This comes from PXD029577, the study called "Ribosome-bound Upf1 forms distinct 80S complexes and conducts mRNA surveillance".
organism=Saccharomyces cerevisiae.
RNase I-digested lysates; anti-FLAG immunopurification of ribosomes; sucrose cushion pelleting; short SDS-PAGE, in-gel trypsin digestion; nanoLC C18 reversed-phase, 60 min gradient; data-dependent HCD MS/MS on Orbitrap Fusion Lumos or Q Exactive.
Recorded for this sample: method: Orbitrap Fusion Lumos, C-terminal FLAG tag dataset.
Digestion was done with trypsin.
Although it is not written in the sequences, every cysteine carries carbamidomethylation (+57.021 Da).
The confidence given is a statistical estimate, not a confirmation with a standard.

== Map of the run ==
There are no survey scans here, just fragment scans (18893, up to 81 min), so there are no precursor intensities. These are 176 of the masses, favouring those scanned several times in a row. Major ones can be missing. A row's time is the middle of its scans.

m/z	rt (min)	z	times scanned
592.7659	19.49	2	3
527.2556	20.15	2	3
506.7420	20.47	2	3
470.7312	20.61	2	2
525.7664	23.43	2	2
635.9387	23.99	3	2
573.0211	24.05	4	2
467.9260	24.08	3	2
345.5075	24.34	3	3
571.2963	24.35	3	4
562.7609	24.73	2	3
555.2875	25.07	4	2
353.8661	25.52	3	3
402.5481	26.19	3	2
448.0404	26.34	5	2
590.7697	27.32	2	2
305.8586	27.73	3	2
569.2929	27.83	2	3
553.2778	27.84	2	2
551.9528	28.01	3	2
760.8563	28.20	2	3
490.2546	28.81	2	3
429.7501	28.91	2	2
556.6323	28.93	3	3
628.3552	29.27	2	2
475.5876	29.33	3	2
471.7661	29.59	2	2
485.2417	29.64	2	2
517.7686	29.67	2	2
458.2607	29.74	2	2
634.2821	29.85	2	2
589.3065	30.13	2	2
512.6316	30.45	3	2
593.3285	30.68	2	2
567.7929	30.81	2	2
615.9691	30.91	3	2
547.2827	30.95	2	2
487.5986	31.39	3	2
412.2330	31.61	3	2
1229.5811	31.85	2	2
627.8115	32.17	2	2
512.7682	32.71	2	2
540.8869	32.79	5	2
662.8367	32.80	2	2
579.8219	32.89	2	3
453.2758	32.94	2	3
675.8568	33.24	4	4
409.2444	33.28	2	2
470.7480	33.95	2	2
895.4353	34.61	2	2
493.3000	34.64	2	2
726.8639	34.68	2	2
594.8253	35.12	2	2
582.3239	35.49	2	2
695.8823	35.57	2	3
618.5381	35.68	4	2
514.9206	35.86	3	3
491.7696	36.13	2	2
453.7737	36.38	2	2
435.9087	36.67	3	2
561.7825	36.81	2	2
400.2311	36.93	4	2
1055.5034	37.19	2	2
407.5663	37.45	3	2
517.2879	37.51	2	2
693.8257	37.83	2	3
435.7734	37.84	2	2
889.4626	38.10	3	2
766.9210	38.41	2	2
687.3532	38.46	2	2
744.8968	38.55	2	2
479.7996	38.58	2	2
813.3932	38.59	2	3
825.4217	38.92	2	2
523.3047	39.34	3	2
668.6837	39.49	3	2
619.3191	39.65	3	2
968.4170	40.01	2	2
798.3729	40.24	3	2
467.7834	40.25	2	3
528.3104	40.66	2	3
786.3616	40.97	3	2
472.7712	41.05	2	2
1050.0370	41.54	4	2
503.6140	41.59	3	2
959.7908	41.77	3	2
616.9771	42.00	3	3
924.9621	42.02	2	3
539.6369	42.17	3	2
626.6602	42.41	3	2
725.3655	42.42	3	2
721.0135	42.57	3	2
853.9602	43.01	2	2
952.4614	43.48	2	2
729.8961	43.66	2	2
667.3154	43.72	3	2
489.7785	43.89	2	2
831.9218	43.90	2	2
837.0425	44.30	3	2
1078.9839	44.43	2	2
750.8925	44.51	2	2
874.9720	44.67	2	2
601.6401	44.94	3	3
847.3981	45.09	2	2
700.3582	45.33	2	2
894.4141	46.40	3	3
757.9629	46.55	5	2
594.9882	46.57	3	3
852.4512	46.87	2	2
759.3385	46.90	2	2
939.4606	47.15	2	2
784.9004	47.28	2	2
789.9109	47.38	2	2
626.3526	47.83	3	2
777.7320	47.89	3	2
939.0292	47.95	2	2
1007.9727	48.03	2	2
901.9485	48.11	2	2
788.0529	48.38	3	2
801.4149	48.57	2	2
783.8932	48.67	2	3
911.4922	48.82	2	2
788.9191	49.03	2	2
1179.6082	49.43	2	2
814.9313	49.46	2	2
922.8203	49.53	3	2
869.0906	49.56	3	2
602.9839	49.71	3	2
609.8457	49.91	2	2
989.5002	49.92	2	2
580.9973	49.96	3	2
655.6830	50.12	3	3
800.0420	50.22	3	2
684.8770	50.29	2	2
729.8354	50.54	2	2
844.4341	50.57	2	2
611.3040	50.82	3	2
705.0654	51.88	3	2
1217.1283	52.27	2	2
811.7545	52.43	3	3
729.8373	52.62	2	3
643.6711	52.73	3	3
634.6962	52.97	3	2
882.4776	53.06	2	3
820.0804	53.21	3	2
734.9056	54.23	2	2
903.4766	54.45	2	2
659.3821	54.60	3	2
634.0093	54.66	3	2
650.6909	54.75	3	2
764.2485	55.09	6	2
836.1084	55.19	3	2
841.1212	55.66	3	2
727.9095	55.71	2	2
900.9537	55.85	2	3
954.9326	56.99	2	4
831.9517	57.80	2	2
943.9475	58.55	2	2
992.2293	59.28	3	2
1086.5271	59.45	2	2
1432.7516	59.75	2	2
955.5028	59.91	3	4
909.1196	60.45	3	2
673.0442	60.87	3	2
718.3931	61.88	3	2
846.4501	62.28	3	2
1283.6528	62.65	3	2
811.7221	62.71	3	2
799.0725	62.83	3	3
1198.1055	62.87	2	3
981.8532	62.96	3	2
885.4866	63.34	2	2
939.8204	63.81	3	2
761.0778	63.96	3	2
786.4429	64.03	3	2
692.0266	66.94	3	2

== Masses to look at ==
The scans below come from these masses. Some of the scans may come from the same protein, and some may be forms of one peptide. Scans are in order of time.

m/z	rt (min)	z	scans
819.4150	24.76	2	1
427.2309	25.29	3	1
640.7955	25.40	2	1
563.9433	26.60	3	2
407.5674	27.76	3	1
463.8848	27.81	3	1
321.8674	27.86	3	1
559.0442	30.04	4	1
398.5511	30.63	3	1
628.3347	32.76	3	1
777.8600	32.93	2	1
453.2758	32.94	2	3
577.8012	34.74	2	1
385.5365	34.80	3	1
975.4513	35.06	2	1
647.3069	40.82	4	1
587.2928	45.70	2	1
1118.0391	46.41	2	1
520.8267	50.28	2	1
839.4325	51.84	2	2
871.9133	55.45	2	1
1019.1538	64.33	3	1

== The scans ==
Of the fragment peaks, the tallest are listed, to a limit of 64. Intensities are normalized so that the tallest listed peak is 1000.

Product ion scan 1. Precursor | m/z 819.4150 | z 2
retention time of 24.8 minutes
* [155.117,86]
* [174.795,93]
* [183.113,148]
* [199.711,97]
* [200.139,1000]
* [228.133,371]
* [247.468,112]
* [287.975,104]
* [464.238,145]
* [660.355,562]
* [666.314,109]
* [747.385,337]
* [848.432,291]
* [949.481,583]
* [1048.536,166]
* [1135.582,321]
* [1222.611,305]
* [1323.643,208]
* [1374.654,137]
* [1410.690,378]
Ions assigned:
200.139 → a2
228.133 → b2
464.238 → y4
660.355 → y6
747.385 → y7
848.432 → y8
949.481 → y9
1135.582 → y11
1222.611 → y12
1410.690 → y14
Potential peptides:
1. NISTSSVTTSPVESTK (confidence 99%)

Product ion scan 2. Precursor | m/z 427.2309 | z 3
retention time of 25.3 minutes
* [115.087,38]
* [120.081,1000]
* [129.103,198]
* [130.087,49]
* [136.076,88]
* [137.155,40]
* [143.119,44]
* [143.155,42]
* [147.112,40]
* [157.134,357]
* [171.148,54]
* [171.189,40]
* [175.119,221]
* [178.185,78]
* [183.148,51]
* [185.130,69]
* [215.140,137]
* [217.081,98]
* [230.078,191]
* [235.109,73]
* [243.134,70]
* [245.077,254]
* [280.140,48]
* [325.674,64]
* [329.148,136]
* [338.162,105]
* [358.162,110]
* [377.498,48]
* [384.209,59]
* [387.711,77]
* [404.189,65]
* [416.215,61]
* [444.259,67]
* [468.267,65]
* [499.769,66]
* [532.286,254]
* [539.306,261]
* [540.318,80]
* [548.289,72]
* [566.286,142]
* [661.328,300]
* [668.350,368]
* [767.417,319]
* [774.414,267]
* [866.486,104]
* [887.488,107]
Ions assigned:
157.134 → a2
175.119 → y1
185.130 → b2
325.674 → y6-H2O 2+
329.148 → int(NDV)
384.209 → y7 2+
468.267 → y4
539.306 → y5
668.350 → y6
767.417 → y7
866.486 → y8
Potential peptides:
1. ALNDVVEAGHVR (confidence 99%)

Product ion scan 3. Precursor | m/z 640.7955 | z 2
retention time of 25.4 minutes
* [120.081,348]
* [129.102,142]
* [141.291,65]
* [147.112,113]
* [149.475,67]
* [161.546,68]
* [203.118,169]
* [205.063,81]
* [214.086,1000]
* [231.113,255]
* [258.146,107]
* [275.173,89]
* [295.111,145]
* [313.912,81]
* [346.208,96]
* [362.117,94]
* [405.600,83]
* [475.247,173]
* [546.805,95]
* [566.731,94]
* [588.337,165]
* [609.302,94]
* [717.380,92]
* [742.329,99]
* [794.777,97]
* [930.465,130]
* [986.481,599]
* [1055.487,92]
Ions assigned:
120.081 → F immonium
129.102 → y1-H2O
147.112 → y1
205.063 → int(M[+15.9949]G)
231.113 → b2-CH4SO
258.146 → y2-NH3
275.173 → y2
295.111 → b2
346.208 → y3
475.247 → y4
588.337 → y5
717.380 → y6
986.481 → y9
Potential peptides:
1. FM[+15.9949]GPDEIEAQK (confidence 99%)

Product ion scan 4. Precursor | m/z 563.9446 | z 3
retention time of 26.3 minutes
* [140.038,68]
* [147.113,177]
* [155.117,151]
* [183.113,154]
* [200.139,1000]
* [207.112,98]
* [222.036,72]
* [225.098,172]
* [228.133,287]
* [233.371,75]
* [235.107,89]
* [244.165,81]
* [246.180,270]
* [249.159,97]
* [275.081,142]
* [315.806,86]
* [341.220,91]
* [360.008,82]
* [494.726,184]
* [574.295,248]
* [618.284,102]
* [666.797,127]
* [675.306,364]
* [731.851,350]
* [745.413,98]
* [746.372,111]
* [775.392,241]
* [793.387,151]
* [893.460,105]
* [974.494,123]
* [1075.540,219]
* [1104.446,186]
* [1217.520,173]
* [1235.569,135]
Ions assigned:
147.113 → y1
200.139 → a2
228.133 → b2
246.180 → y2
275.081 → int(NC)
341.220 → b3
618.284 → y10 2+
666.797 → y11-NH3 2+
675.306 → y11 2+
731.851 → y12 2+
745.413 → y6
974.494 → y8
1075.540 → y9
1235.569 → y10
Potential peptides:
1. NLINCTNDDRVEVK (confidence 99%)

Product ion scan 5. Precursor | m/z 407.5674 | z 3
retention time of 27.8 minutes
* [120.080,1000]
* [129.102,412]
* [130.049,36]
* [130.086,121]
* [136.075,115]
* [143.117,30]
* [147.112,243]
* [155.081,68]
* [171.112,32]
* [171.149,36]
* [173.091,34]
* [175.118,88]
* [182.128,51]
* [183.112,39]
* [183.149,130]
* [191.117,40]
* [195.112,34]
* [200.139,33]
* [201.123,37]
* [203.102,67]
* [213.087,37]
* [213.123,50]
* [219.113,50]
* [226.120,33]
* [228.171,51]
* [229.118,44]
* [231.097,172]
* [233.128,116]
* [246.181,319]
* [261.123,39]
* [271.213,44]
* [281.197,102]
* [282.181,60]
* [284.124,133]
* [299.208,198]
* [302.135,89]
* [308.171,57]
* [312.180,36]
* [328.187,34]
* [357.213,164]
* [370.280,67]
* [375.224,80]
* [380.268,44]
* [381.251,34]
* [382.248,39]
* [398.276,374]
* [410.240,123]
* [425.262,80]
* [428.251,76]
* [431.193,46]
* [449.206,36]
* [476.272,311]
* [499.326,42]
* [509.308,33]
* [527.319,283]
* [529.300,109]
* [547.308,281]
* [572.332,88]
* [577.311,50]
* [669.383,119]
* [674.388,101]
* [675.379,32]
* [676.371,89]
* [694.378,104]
Ions assigned:
120.080 → F immonium
129.102 → y1-H2O
130.086 → y1-NH3
143.117 → int(AV-CO)
147.112 → y1
155.081 → int(AT-H2O)
171.112 → int(AV)
173.091 → int(AT)
182.128 → b2-H2O
183.112 → b2-NH3
191.117 → int(FA-CO)
200.139 → b2
201.123 → int(VE-CO)
203.102 → int(TE-CO)
213.087 → int(TE-H2O)
219.113 → int(FA)
228.171 → y2-H2O
229.118 → int(VE)
231.097 → int(TE)
246.181 → y2
271.213 → a3
281.197 → b3-H2O
282.181 → b3-NH3
284.124 → int(ATE-H2O)
299.208 → b3
302.135 → int(ATE)
328.187 → int(VVE)
357.213 → y3-H2O
370.280 → a4
375.224 → y3
380.268 → b4-H2O
381.251 → b4-NH3
398.276 → b4
449.206 → int(EFAT)
476.272 → y4
499.326 → a5
509.308 → b5-H2O
527.319 → b5
529.300 → y5-H2O
547.308 → y5
674.388 → b6
676.371 → y6-H2O
694.378 → y6
Potential peptides:
1. KAVVEFATEVK (confidence 99%)

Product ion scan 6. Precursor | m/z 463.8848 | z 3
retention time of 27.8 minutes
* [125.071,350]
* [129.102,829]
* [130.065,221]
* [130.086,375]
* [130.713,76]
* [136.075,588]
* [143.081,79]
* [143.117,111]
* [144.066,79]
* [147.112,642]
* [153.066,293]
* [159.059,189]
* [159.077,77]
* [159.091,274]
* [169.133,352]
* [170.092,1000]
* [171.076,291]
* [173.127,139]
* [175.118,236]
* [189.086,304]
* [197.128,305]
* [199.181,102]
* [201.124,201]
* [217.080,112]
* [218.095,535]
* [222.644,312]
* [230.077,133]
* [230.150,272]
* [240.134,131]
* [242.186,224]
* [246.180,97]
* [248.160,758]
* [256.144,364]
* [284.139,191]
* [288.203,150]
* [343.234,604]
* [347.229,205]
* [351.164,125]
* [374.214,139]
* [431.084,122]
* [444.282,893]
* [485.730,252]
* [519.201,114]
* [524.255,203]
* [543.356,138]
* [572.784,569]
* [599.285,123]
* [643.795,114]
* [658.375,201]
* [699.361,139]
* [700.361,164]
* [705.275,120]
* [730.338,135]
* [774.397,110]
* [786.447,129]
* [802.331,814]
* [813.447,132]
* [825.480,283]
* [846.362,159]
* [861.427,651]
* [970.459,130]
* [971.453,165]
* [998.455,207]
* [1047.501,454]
Ions assigned:
129.102 → y1-H2O
130.086 → y1-NH3
147.112 → y1
159.091 → W immonium
218.095 → a2
246.180 → y2
343.234 → y3
519.201 → int(SCRD)
524.255 → y8 2+
572.784 → y9 2+
774.397 → y6
802.331 → int(PWSCRD)
861.427 → y7
1047.501 → y8
Potential peptides:
1. NMPWSCRDPVK (confidence 99%)

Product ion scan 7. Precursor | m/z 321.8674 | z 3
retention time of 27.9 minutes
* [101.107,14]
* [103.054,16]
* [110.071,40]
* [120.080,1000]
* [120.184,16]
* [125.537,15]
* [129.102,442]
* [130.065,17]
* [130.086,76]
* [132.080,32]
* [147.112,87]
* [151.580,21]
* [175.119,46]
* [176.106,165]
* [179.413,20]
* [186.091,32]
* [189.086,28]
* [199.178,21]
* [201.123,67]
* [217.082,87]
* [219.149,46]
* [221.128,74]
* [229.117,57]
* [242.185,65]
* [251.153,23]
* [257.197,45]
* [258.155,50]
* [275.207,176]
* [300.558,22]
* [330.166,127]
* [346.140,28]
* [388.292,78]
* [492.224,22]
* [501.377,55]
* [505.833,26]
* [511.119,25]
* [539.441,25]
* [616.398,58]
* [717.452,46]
Ions assigned:
101.107 → K immonium
120.080 → F immonium
129.102 → y1-H2O
130.086 → y1-NH3
147.112 → y1
189.086 → int(TD-CO)
201.123 → int(DI-CO)
217.082 → int(TD)
219.149 → a2
229.117 → int(DI)
242.185 → int(IK)
257.197 → y2-H2O
275.207 → y2
330.166 → int(TDI)
388.292 → y3
501.377 → y4
616.398 → y5
717.452 → y6
Potential peptides:
1. VFTDIIKK (confidence 99%)

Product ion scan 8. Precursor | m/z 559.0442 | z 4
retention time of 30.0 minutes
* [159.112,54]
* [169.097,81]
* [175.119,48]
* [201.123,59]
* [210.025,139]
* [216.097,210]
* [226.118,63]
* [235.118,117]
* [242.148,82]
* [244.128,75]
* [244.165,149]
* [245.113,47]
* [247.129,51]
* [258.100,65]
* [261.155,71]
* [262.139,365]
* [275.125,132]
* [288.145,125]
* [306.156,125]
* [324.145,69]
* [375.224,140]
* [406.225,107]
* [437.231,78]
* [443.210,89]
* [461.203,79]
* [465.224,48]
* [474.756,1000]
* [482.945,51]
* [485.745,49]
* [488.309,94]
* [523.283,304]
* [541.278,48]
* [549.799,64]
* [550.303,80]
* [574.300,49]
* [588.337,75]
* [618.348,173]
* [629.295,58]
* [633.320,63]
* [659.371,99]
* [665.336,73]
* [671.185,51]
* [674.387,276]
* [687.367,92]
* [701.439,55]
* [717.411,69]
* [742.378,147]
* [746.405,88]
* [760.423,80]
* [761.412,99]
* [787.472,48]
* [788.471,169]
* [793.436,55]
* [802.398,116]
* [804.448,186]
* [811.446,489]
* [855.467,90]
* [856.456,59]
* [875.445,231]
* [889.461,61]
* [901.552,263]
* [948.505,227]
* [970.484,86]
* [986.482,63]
Ions assigned:
244.128 → y2-NH3
261.155 → y2
549.799 → y10-H2O 2+
550.303 → y10-H2O 2+ iso1
588.337 → y5
659.371 → y6
687.367 → y12 2+
760.423 → y7
Potential peptides:
1. AKELETSTEKENITAIVDNK (confidence 90%)

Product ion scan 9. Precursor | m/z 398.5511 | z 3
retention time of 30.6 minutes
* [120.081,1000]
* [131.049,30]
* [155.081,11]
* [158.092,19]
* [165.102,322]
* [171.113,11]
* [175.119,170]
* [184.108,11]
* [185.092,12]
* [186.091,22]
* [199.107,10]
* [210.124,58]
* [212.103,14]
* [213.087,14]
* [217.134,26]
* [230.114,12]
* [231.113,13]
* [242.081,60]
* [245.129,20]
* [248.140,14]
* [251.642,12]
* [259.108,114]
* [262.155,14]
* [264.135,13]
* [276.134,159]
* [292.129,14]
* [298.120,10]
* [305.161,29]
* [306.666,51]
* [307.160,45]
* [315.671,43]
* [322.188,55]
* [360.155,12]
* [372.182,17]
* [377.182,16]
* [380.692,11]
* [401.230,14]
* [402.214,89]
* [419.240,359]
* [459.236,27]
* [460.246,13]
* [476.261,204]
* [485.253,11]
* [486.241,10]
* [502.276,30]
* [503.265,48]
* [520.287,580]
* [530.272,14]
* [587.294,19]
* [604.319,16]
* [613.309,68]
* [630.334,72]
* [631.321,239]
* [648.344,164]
Ions assigned:
158.092 → y1-NH3
175.119 → y1
248.140 → a2
259.108 → b2-NH3
276.134 → b2
315.671 → b5-H2O 2+
380.692 → b6-NH3 2+
630.334 → b5-H2O
631.321 → b5-NH3
648.344 → b5
Potential peptides:
1. KM[+15.9949]MLKEELR (confidence 40%)

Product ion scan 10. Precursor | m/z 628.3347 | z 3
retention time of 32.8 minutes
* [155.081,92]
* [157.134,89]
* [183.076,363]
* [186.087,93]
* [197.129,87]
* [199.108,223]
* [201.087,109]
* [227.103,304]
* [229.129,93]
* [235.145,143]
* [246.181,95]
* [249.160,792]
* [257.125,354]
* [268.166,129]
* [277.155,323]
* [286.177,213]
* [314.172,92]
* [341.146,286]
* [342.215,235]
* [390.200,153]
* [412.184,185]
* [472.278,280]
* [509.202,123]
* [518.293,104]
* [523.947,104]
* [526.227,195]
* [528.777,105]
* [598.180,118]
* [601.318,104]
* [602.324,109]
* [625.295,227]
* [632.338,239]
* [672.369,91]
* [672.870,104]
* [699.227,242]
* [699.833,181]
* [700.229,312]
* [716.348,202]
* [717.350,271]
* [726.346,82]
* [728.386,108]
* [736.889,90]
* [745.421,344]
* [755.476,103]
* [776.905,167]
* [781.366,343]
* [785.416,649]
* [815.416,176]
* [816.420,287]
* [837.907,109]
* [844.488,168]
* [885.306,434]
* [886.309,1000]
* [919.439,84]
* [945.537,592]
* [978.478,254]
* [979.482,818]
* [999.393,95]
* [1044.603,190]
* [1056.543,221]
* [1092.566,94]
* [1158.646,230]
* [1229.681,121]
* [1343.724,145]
Ions assigned:
183.076 → b2-H2O
201.087 → b2
286.177 → a3
314.172 → b3
341.146 → int(PEN)
390.200 → y3
412.184 → int(PENA)
518.293 → y4
523.947 → y14 3+
526.227 → int(PENAN)
625.295 → int(PENANV)
632.338 → y5
672.369 → y12 2+
672.870 → y12 2+ iso1
728.386 → y6-NH3
736.889 → y13 2+
745.421 → y6
776.905 → y14-NH3 2+
785.416 → y14 2+
844.488 → y7
945.537 → y8
1044.603 → y9
1158.646 → y10
1229.681 → y11
1343.724 → y12
Potential peptides:
1. [+42.0106]-SAIPENANVTVLNKNEK (confidence 99%)
Further peaks fit a co-eluting peptide: YLYVDEPEVK (2+, m/z 627.81): y2 246.181, b2 277.155, y4 472.278, y5 601.318, y6 716.348, y7 815.416, y8 978.478

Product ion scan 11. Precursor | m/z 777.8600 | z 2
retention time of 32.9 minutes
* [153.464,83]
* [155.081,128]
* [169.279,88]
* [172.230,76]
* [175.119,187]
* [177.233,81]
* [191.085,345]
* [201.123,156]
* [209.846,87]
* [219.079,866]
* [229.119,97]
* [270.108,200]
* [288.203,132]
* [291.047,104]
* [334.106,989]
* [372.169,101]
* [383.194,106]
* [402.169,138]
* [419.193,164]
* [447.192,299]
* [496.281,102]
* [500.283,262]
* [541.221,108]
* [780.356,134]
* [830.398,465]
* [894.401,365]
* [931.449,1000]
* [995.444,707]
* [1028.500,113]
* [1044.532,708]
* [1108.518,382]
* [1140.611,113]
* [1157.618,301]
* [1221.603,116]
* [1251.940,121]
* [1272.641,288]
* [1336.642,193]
Ions assigned:
155.081 → b2-CH4SO
175.119 → y1
191.085 → a2
201.123 → int(DL-CO)
219.079 → b2
229.119 → int(DL)
270.108 → b3-CH4SO
288.203 → y2
334.106 → b3
383.194 → b4-CH4SO
419.193 → a4
447.192 → b4
500.283 → y4-CH4SO
780.356 → y6
830.398 → y7-CH4SO
894.401 → y7
931.449 → y8-CH4SO
995.444 → y8
1044.532 → y9-CH4SO
1108.518 → y9
1157.618 → y10-CH4SO
1221.603 → y10
1272.641 → y11-CH4SO
1336.642 → y11
Potential peptides:
1. M[+15.9949]ADLLTNTDM[+15.9949]EIR (confidence 99%)

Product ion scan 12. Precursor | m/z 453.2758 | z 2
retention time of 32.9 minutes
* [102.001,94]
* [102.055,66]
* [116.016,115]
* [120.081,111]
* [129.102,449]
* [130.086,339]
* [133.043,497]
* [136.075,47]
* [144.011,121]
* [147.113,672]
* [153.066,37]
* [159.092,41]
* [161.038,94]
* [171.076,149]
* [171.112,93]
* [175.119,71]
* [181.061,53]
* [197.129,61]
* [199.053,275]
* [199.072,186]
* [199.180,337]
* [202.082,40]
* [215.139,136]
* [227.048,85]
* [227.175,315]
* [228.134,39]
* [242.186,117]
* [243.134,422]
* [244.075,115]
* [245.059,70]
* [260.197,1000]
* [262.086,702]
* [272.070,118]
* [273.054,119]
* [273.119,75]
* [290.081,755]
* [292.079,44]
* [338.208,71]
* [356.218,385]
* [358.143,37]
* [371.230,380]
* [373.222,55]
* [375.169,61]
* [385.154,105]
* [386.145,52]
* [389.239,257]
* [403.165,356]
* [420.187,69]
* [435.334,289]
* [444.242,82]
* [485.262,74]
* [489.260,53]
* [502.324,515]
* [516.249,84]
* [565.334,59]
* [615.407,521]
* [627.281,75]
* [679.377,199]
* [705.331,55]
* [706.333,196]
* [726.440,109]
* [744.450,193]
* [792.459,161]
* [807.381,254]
Ions assigned:
120.081 → F immonium
129.102 → y1-H2O
130.086 → y1-NH3
147.113 → y1
199.180 → a2
227.175 → b2
242.186 → y2-H2O
260.197 → y2
273.119 → int(NSA)
420.187 → int(NSAF)
565.334 → y5
679.377 → y6
792.459 → y7
Potential peptides:
1. ILNSAFIK (confidence 99%)

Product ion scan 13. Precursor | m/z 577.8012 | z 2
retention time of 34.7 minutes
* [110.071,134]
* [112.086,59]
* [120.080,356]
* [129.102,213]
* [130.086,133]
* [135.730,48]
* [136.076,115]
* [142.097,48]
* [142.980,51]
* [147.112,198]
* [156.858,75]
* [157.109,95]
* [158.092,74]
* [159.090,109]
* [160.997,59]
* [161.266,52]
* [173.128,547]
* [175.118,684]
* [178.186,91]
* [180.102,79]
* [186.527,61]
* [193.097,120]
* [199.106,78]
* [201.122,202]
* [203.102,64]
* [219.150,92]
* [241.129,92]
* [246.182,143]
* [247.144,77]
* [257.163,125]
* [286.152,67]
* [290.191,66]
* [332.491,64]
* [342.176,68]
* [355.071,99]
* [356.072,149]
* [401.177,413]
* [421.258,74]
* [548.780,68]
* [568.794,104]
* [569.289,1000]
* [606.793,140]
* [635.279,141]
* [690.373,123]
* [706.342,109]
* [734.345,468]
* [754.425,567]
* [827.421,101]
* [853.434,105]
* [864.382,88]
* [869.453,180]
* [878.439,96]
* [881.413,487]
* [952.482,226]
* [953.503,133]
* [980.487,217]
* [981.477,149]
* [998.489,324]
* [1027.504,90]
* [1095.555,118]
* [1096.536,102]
Ions assigned:
112.086 → R-NH3 immonium
120.080 → F immonium
157.109 → y1-H2O
158.092 → y1-NH3
175.118 → y1
219.150 → int(VF-CO)
247.144 → int(VF)
257.163 → y2-NH3
286.152 → b2
401.177 → b3
421.258 → y3
568.794 → prec-H2O 2+
569.289 → prec-NH3 2+
635.279 → b5
734.345 → b6
754.425 → y6
864.382 → b7-NH3
869.453 → y7
881.413 → b7
980.487 → b8
981.477 → y8-NH3
998.489 → y8
Potential peptides:
1. REDFSVFVR (confidence 99%)

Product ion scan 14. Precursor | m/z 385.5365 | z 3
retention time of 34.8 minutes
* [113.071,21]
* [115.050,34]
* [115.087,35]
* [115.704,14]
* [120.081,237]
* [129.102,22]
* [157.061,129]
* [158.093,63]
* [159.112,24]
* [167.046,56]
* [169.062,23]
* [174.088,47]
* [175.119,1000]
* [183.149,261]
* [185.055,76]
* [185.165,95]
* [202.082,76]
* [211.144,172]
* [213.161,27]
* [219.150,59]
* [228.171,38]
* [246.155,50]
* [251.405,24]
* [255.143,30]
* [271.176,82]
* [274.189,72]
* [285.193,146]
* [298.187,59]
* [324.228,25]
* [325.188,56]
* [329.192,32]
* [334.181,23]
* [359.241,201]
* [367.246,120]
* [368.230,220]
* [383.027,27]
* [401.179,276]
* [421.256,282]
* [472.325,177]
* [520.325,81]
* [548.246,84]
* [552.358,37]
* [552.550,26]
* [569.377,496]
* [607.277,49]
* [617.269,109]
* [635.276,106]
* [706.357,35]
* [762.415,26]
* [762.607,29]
Same neutral mass as scan 13, in a different charge state and at about the same time. Shared peaks include that scan's b3, b5, y1 and y3.
Ions assigned:
120.081 → F immonium
158.093 → y1-NH3
175.119 → y1
274.189 → y2
401.179 → b3
421.256 → y3
520.325 → y4
548.246 → b4
617.269 → b5-H2O
635.276 → b5
Potential peptides:
1. REDFSVFVR (confidence 99%)

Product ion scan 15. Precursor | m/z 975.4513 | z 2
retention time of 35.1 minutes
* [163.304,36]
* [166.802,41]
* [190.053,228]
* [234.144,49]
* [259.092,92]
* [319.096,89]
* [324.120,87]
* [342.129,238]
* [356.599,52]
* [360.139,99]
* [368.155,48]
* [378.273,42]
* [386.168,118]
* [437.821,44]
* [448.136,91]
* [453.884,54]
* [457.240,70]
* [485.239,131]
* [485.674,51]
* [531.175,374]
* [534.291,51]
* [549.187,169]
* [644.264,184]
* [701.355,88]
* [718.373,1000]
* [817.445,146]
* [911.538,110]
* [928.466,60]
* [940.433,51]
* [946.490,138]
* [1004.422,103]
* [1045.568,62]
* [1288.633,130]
Ions assigned:
190.053 → b1
234.144 → y2
259.092 → int(EE)
319.096 → b2
342.129 → int(EET-H2O)
360.139 → int(EET)
386.168 → int(PSSN)
448.136 → b3
531.175 → b4-H2O
534.291 → y5
549.187 → b4
644.264 → b5-H2O
701.355 → y13 2+
718.373 → y7
817.445 → y8
928.466 → y9-H2O
946.490 → y9
1004.422 → b8
1045.568 → y10
1288.633 → y12
Potential peptides:
1. [+42.0106]-M[+15.9949]EETIENVEVPSSNVSK (confidence 99%)

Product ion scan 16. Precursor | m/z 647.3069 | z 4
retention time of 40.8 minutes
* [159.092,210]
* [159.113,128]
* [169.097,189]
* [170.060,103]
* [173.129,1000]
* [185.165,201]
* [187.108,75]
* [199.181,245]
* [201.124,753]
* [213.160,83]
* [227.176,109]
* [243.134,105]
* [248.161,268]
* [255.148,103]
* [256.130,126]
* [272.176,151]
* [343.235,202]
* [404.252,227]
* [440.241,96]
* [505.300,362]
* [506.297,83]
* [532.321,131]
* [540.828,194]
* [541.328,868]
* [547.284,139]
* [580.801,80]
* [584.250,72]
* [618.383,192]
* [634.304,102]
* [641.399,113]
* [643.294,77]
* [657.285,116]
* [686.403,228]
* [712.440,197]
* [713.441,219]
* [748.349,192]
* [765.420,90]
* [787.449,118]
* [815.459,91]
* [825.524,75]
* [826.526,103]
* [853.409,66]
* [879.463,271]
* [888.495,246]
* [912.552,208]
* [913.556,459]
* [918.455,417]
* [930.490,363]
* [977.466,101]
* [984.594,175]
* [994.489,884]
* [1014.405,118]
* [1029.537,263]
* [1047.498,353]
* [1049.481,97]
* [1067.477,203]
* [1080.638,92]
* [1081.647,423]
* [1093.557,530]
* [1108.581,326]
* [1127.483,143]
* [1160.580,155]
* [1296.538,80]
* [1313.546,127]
Ions assigned:
159.092 → W immonium
272.176 → a2
404.252 → y3
580.801 → y10 2+
584.250 → b10-NH3 2+
634.304 → y5
657.285 → b11 2+
748.349 → y6
853.409 → y15 2+
918.455 → y8
1047.498 → y9
1160.580 → y10
1296.538 → b11-NH3
1313.546 → b11
Potential peptides:
1. WLNCHAVTSDEILEGLNDDEKK (confidence 90%)

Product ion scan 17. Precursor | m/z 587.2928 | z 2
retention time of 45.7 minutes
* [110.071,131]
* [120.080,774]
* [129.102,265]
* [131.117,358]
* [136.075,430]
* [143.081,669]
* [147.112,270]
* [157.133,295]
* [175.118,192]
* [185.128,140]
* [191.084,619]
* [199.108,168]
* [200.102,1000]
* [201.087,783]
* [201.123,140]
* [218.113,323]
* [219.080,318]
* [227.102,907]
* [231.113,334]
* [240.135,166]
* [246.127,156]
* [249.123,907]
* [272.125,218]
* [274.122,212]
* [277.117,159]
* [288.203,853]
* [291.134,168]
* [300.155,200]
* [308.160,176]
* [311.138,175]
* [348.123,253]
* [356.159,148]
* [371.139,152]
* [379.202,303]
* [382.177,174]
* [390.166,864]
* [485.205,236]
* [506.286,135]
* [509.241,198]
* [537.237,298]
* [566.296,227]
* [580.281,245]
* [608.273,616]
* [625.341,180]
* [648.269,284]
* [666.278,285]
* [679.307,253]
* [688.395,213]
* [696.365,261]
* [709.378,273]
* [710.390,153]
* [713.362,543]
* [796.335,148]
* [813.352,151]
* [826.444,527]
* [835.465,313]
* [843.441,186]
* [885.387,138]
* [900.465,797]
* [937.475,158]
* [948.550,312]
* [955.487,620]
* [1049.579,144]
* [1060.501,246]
Ions assigned:
120.080 → F immonium
129.102 → y1-H2O
147.112 → y1
246.127 → a2
274.122 → b2
379.202 → y3
625.341 → y5
696.365 → y6
843.441 → y7
900.465 → y8
1060.501 → y9
Potential peptides:
1. LCGFAFVTMK (confidence 99%)

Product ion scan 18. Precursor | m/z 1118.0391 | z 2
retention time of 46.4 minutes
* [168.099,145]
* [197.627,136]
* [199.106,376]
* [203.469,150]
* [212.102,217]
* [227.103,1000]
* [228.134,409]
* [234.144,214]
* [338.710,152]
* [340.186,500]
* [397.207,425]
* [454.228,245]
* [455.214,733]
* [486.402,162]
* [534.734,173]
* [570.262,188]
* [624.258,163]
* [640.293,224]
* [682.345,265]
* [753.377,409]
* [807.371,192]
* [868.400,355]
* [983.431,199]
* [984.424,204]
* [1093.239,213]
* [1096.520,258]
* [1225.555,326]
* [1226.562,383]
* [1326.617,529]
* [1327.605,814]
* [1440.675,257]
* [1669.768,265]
Ions assigned:
228.134 → b2
234.144 → y2
340.186 → int(PEL)
397.207 → y3
454.228 → b4
455.214 → int(PELD)
640.293 → y5
682.345 → b6
753.377 → y6
868.400 → y7
983.431 → y8
1096.520 → y9
1225.555 → y10
1226.562 → y10 iso1
Potential peptides:
1. INPELDNLTEIDDLNEYSK (confidence 99%)

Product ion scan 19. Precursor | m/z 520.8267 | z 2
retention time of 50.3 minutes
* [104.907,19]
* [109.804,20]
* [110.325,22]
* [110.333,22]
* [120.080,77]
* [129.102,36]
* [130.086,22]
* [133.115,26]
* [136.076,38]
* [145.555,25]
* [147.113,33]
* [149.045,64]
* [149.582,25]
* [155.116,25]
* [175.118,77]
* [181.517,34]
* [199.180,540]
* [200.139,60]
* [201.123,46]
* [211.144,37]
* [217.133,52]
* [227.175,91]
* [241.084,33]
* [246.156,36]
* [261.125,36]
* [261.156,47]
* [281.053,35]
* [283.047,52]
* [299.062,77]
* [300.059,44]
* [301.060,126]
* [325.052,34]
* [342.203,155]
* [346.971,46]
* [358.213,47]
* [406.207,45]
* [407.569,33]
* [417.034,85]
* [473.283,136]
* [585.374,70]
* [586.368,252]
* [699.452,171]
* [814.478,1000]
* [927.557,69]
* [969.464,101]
Ions assigned:
175.118 → y1
199.180 → a2
227.175 → b2
342.203 → b3
473.283 → y4
586.368 → y5
699.452 → y6
814.478 → y7
927.557 → y8
Potential peptides:
1. LIDILNAIR (confidence 99%)

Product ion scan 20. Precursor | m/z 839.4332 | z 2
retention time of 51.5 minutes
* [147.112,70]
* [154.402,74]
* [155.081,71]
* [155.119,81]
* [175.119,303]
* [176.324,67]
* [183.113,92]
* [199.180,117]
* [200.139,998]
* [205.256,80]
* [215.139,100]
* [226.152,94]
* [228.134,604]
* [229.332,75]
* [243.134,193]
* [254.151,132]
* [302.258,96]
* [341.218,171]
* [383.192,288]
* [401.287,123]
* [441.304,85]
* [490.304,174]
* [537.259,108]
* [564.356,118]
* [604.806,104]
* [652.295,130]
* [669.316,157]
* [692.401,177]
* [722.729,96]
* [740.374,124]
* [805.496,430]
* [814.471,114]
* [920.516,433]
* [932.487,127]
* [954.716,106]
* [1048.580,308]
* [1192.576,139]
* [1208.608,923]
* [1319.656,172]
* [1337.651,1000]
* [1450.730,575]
Ions assigned:
175.119 → y1
200.139 → a2
215.139 → int(LE-CO)
228.134 → b2
243.134 → int(LE)
341.218 → b3
401.287 → y3
564.356 → y4
604.806 → y9 2+
692.401 → y5
805.496 → y6
920.516 → y7
1048.580 → y8
1208.608 → y9
1319.656 → y10-H2O
1337.651 → y10
1450.730 → y11
Potential peptides:
1. NLLECQDLQYLLR (confidence 99%)

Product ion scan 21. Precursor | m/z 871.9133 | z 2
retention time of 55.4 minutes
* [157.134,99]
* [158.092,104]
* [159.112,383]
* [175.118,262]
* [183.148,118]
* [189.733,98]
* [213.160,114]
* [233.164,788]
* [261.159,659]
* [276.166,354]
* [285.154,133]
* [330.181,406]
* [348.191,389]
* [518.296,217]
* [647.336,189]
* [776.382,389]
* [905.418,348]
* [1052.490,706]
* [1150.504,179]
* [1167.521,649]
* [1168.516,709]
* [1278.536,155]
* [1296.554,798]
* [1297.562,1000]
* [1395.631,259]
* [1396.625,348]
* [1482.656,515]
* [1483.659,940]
Ions assigned:
158.092 → y1-NH3
175.118 → y1
233.164 → a2
261.159 → b2
276.166 → y2
330.181 → b3-H2O
348.191 → b3
518.296 → y4
647.336 → y5
776.382 → y6
905.418 → y7
1052.490 → y8
1150.504 → y9-NH3
1167.521 → y9
1168.516 → y9 iso1
1278.536 → y10-H2O
1296.554 → y10
1297.562 → y10 iso1
1395.631 → y11
1396.625 → y11 iso1
1482.656 → y12
Potential peptides:
1. LFSVEDFEEELETR (confidence 99%)

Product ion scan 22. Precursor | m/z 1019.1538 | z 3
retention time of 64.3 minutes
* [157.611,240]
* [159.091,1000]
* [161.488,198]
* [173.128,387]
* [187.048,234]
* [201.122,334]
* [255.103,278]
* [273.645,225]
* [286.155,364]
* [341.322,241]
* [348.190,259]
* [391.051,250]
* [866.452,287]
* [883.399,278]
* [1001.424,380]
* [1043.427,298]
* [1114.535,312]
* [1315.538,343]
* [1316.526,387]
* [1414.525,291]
Ions assigned:
159.091 → W immonium
173.128 → a2
201.122 → b2
286.155 → int(WV)
348.190 → y3
883.399 → y7
1043.427 → y8
1114.535 → b11-H2O
1315.538 → y11
Potential peptides:
1. SLITGSESDEIPIWVLASNCFCDLSNK (confidence 60%)

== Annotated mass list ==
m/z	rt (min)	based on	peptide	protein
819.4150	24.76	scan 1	NISTSSVTTSPVESTK	MON2
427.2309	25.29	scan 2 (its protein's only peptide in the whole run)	ALNDVVEAGHVR	AAD16 (rests on one peptide)
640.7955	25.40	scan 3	FM[+15.9949]GPDEIEAQK	NOP4
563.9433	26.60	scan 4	NLINCTNDDRVEVK	MON2
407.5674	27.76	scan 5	KAVVEFATEVK	NOP4
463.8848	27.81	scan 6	NMPWSCRDPVK	NOP4
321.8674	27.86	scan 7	VFTDIIKK	MON2
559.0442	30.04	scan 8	AKELETSTEKENITAIVDNK	SAP190
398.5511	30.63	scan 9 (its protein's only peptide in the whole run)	KM[+15.9949]MLKEELR (only a guess)	YBR298C-A, if the peptide is right (rests on one peptide)
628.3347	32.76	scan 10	[+42.0106]-SAIPENANVTVLNKNEK	EGD2
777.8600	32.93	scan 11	M[+15.9949]ADLLTNTDM[+15.9949]EIR	NOP4
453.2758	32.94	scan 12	ILNSAFIK	SAP190
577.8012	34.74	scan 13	REDFSVFVR	NOP4
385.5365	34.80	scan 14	REDFSVFVR	NOP4
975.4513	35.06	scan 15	[+42.0106]-M[+15.9949]EETIENVEVPSSNVSK	NOP4
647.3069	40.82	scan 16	WLNCHAVTSDEILEGLNDDEKK	NOP4
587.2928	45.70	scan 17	LCGFAFVTMK	NOP4
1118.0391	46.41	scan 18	INPELDNLTEIDDLNEYSK	MON2
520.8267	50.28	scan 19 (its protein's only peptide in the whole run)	LIDILNAIR	RRM3 (rests on one peptide)
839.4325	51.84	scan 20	NLLECQDLQYLLR	MON2
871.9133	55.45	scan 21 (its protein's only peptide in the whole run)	LFSVEDFEEELETR	VPS41 (rests on one peptide)
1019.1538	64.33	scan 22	SLITGSESDEIPIWVLASNCFCDLSNK (uncertain)	MON2, if the peptide is right

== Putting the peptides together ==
- Scans 1, 4, 7, 18 and 20: 5 peptides of Protein MON2 (MON2, P48563). These scans cover residues 256-268, 562-577, 793-800, 1033-1046 and 1415-1433 of its 1636 residues. Scan 22 may belong here too.
- Scans 3, 5, 6, 11, 13, 14, 15, 16 and 17: 8 peptides of Nucleolar protein 4 (NOP4, P37838). These scans cover residues 1-17, 153-163, 187-196, 287-295, 428-440, 484-494, 516-526 and 572-593 of its 685 residues.
- Scans 8 and 12: 2 peptides of SIT4-associating protein SAP190 (SAP190, P36123). These scans cover residues 21-28 and 516-535 of its 1033 residues.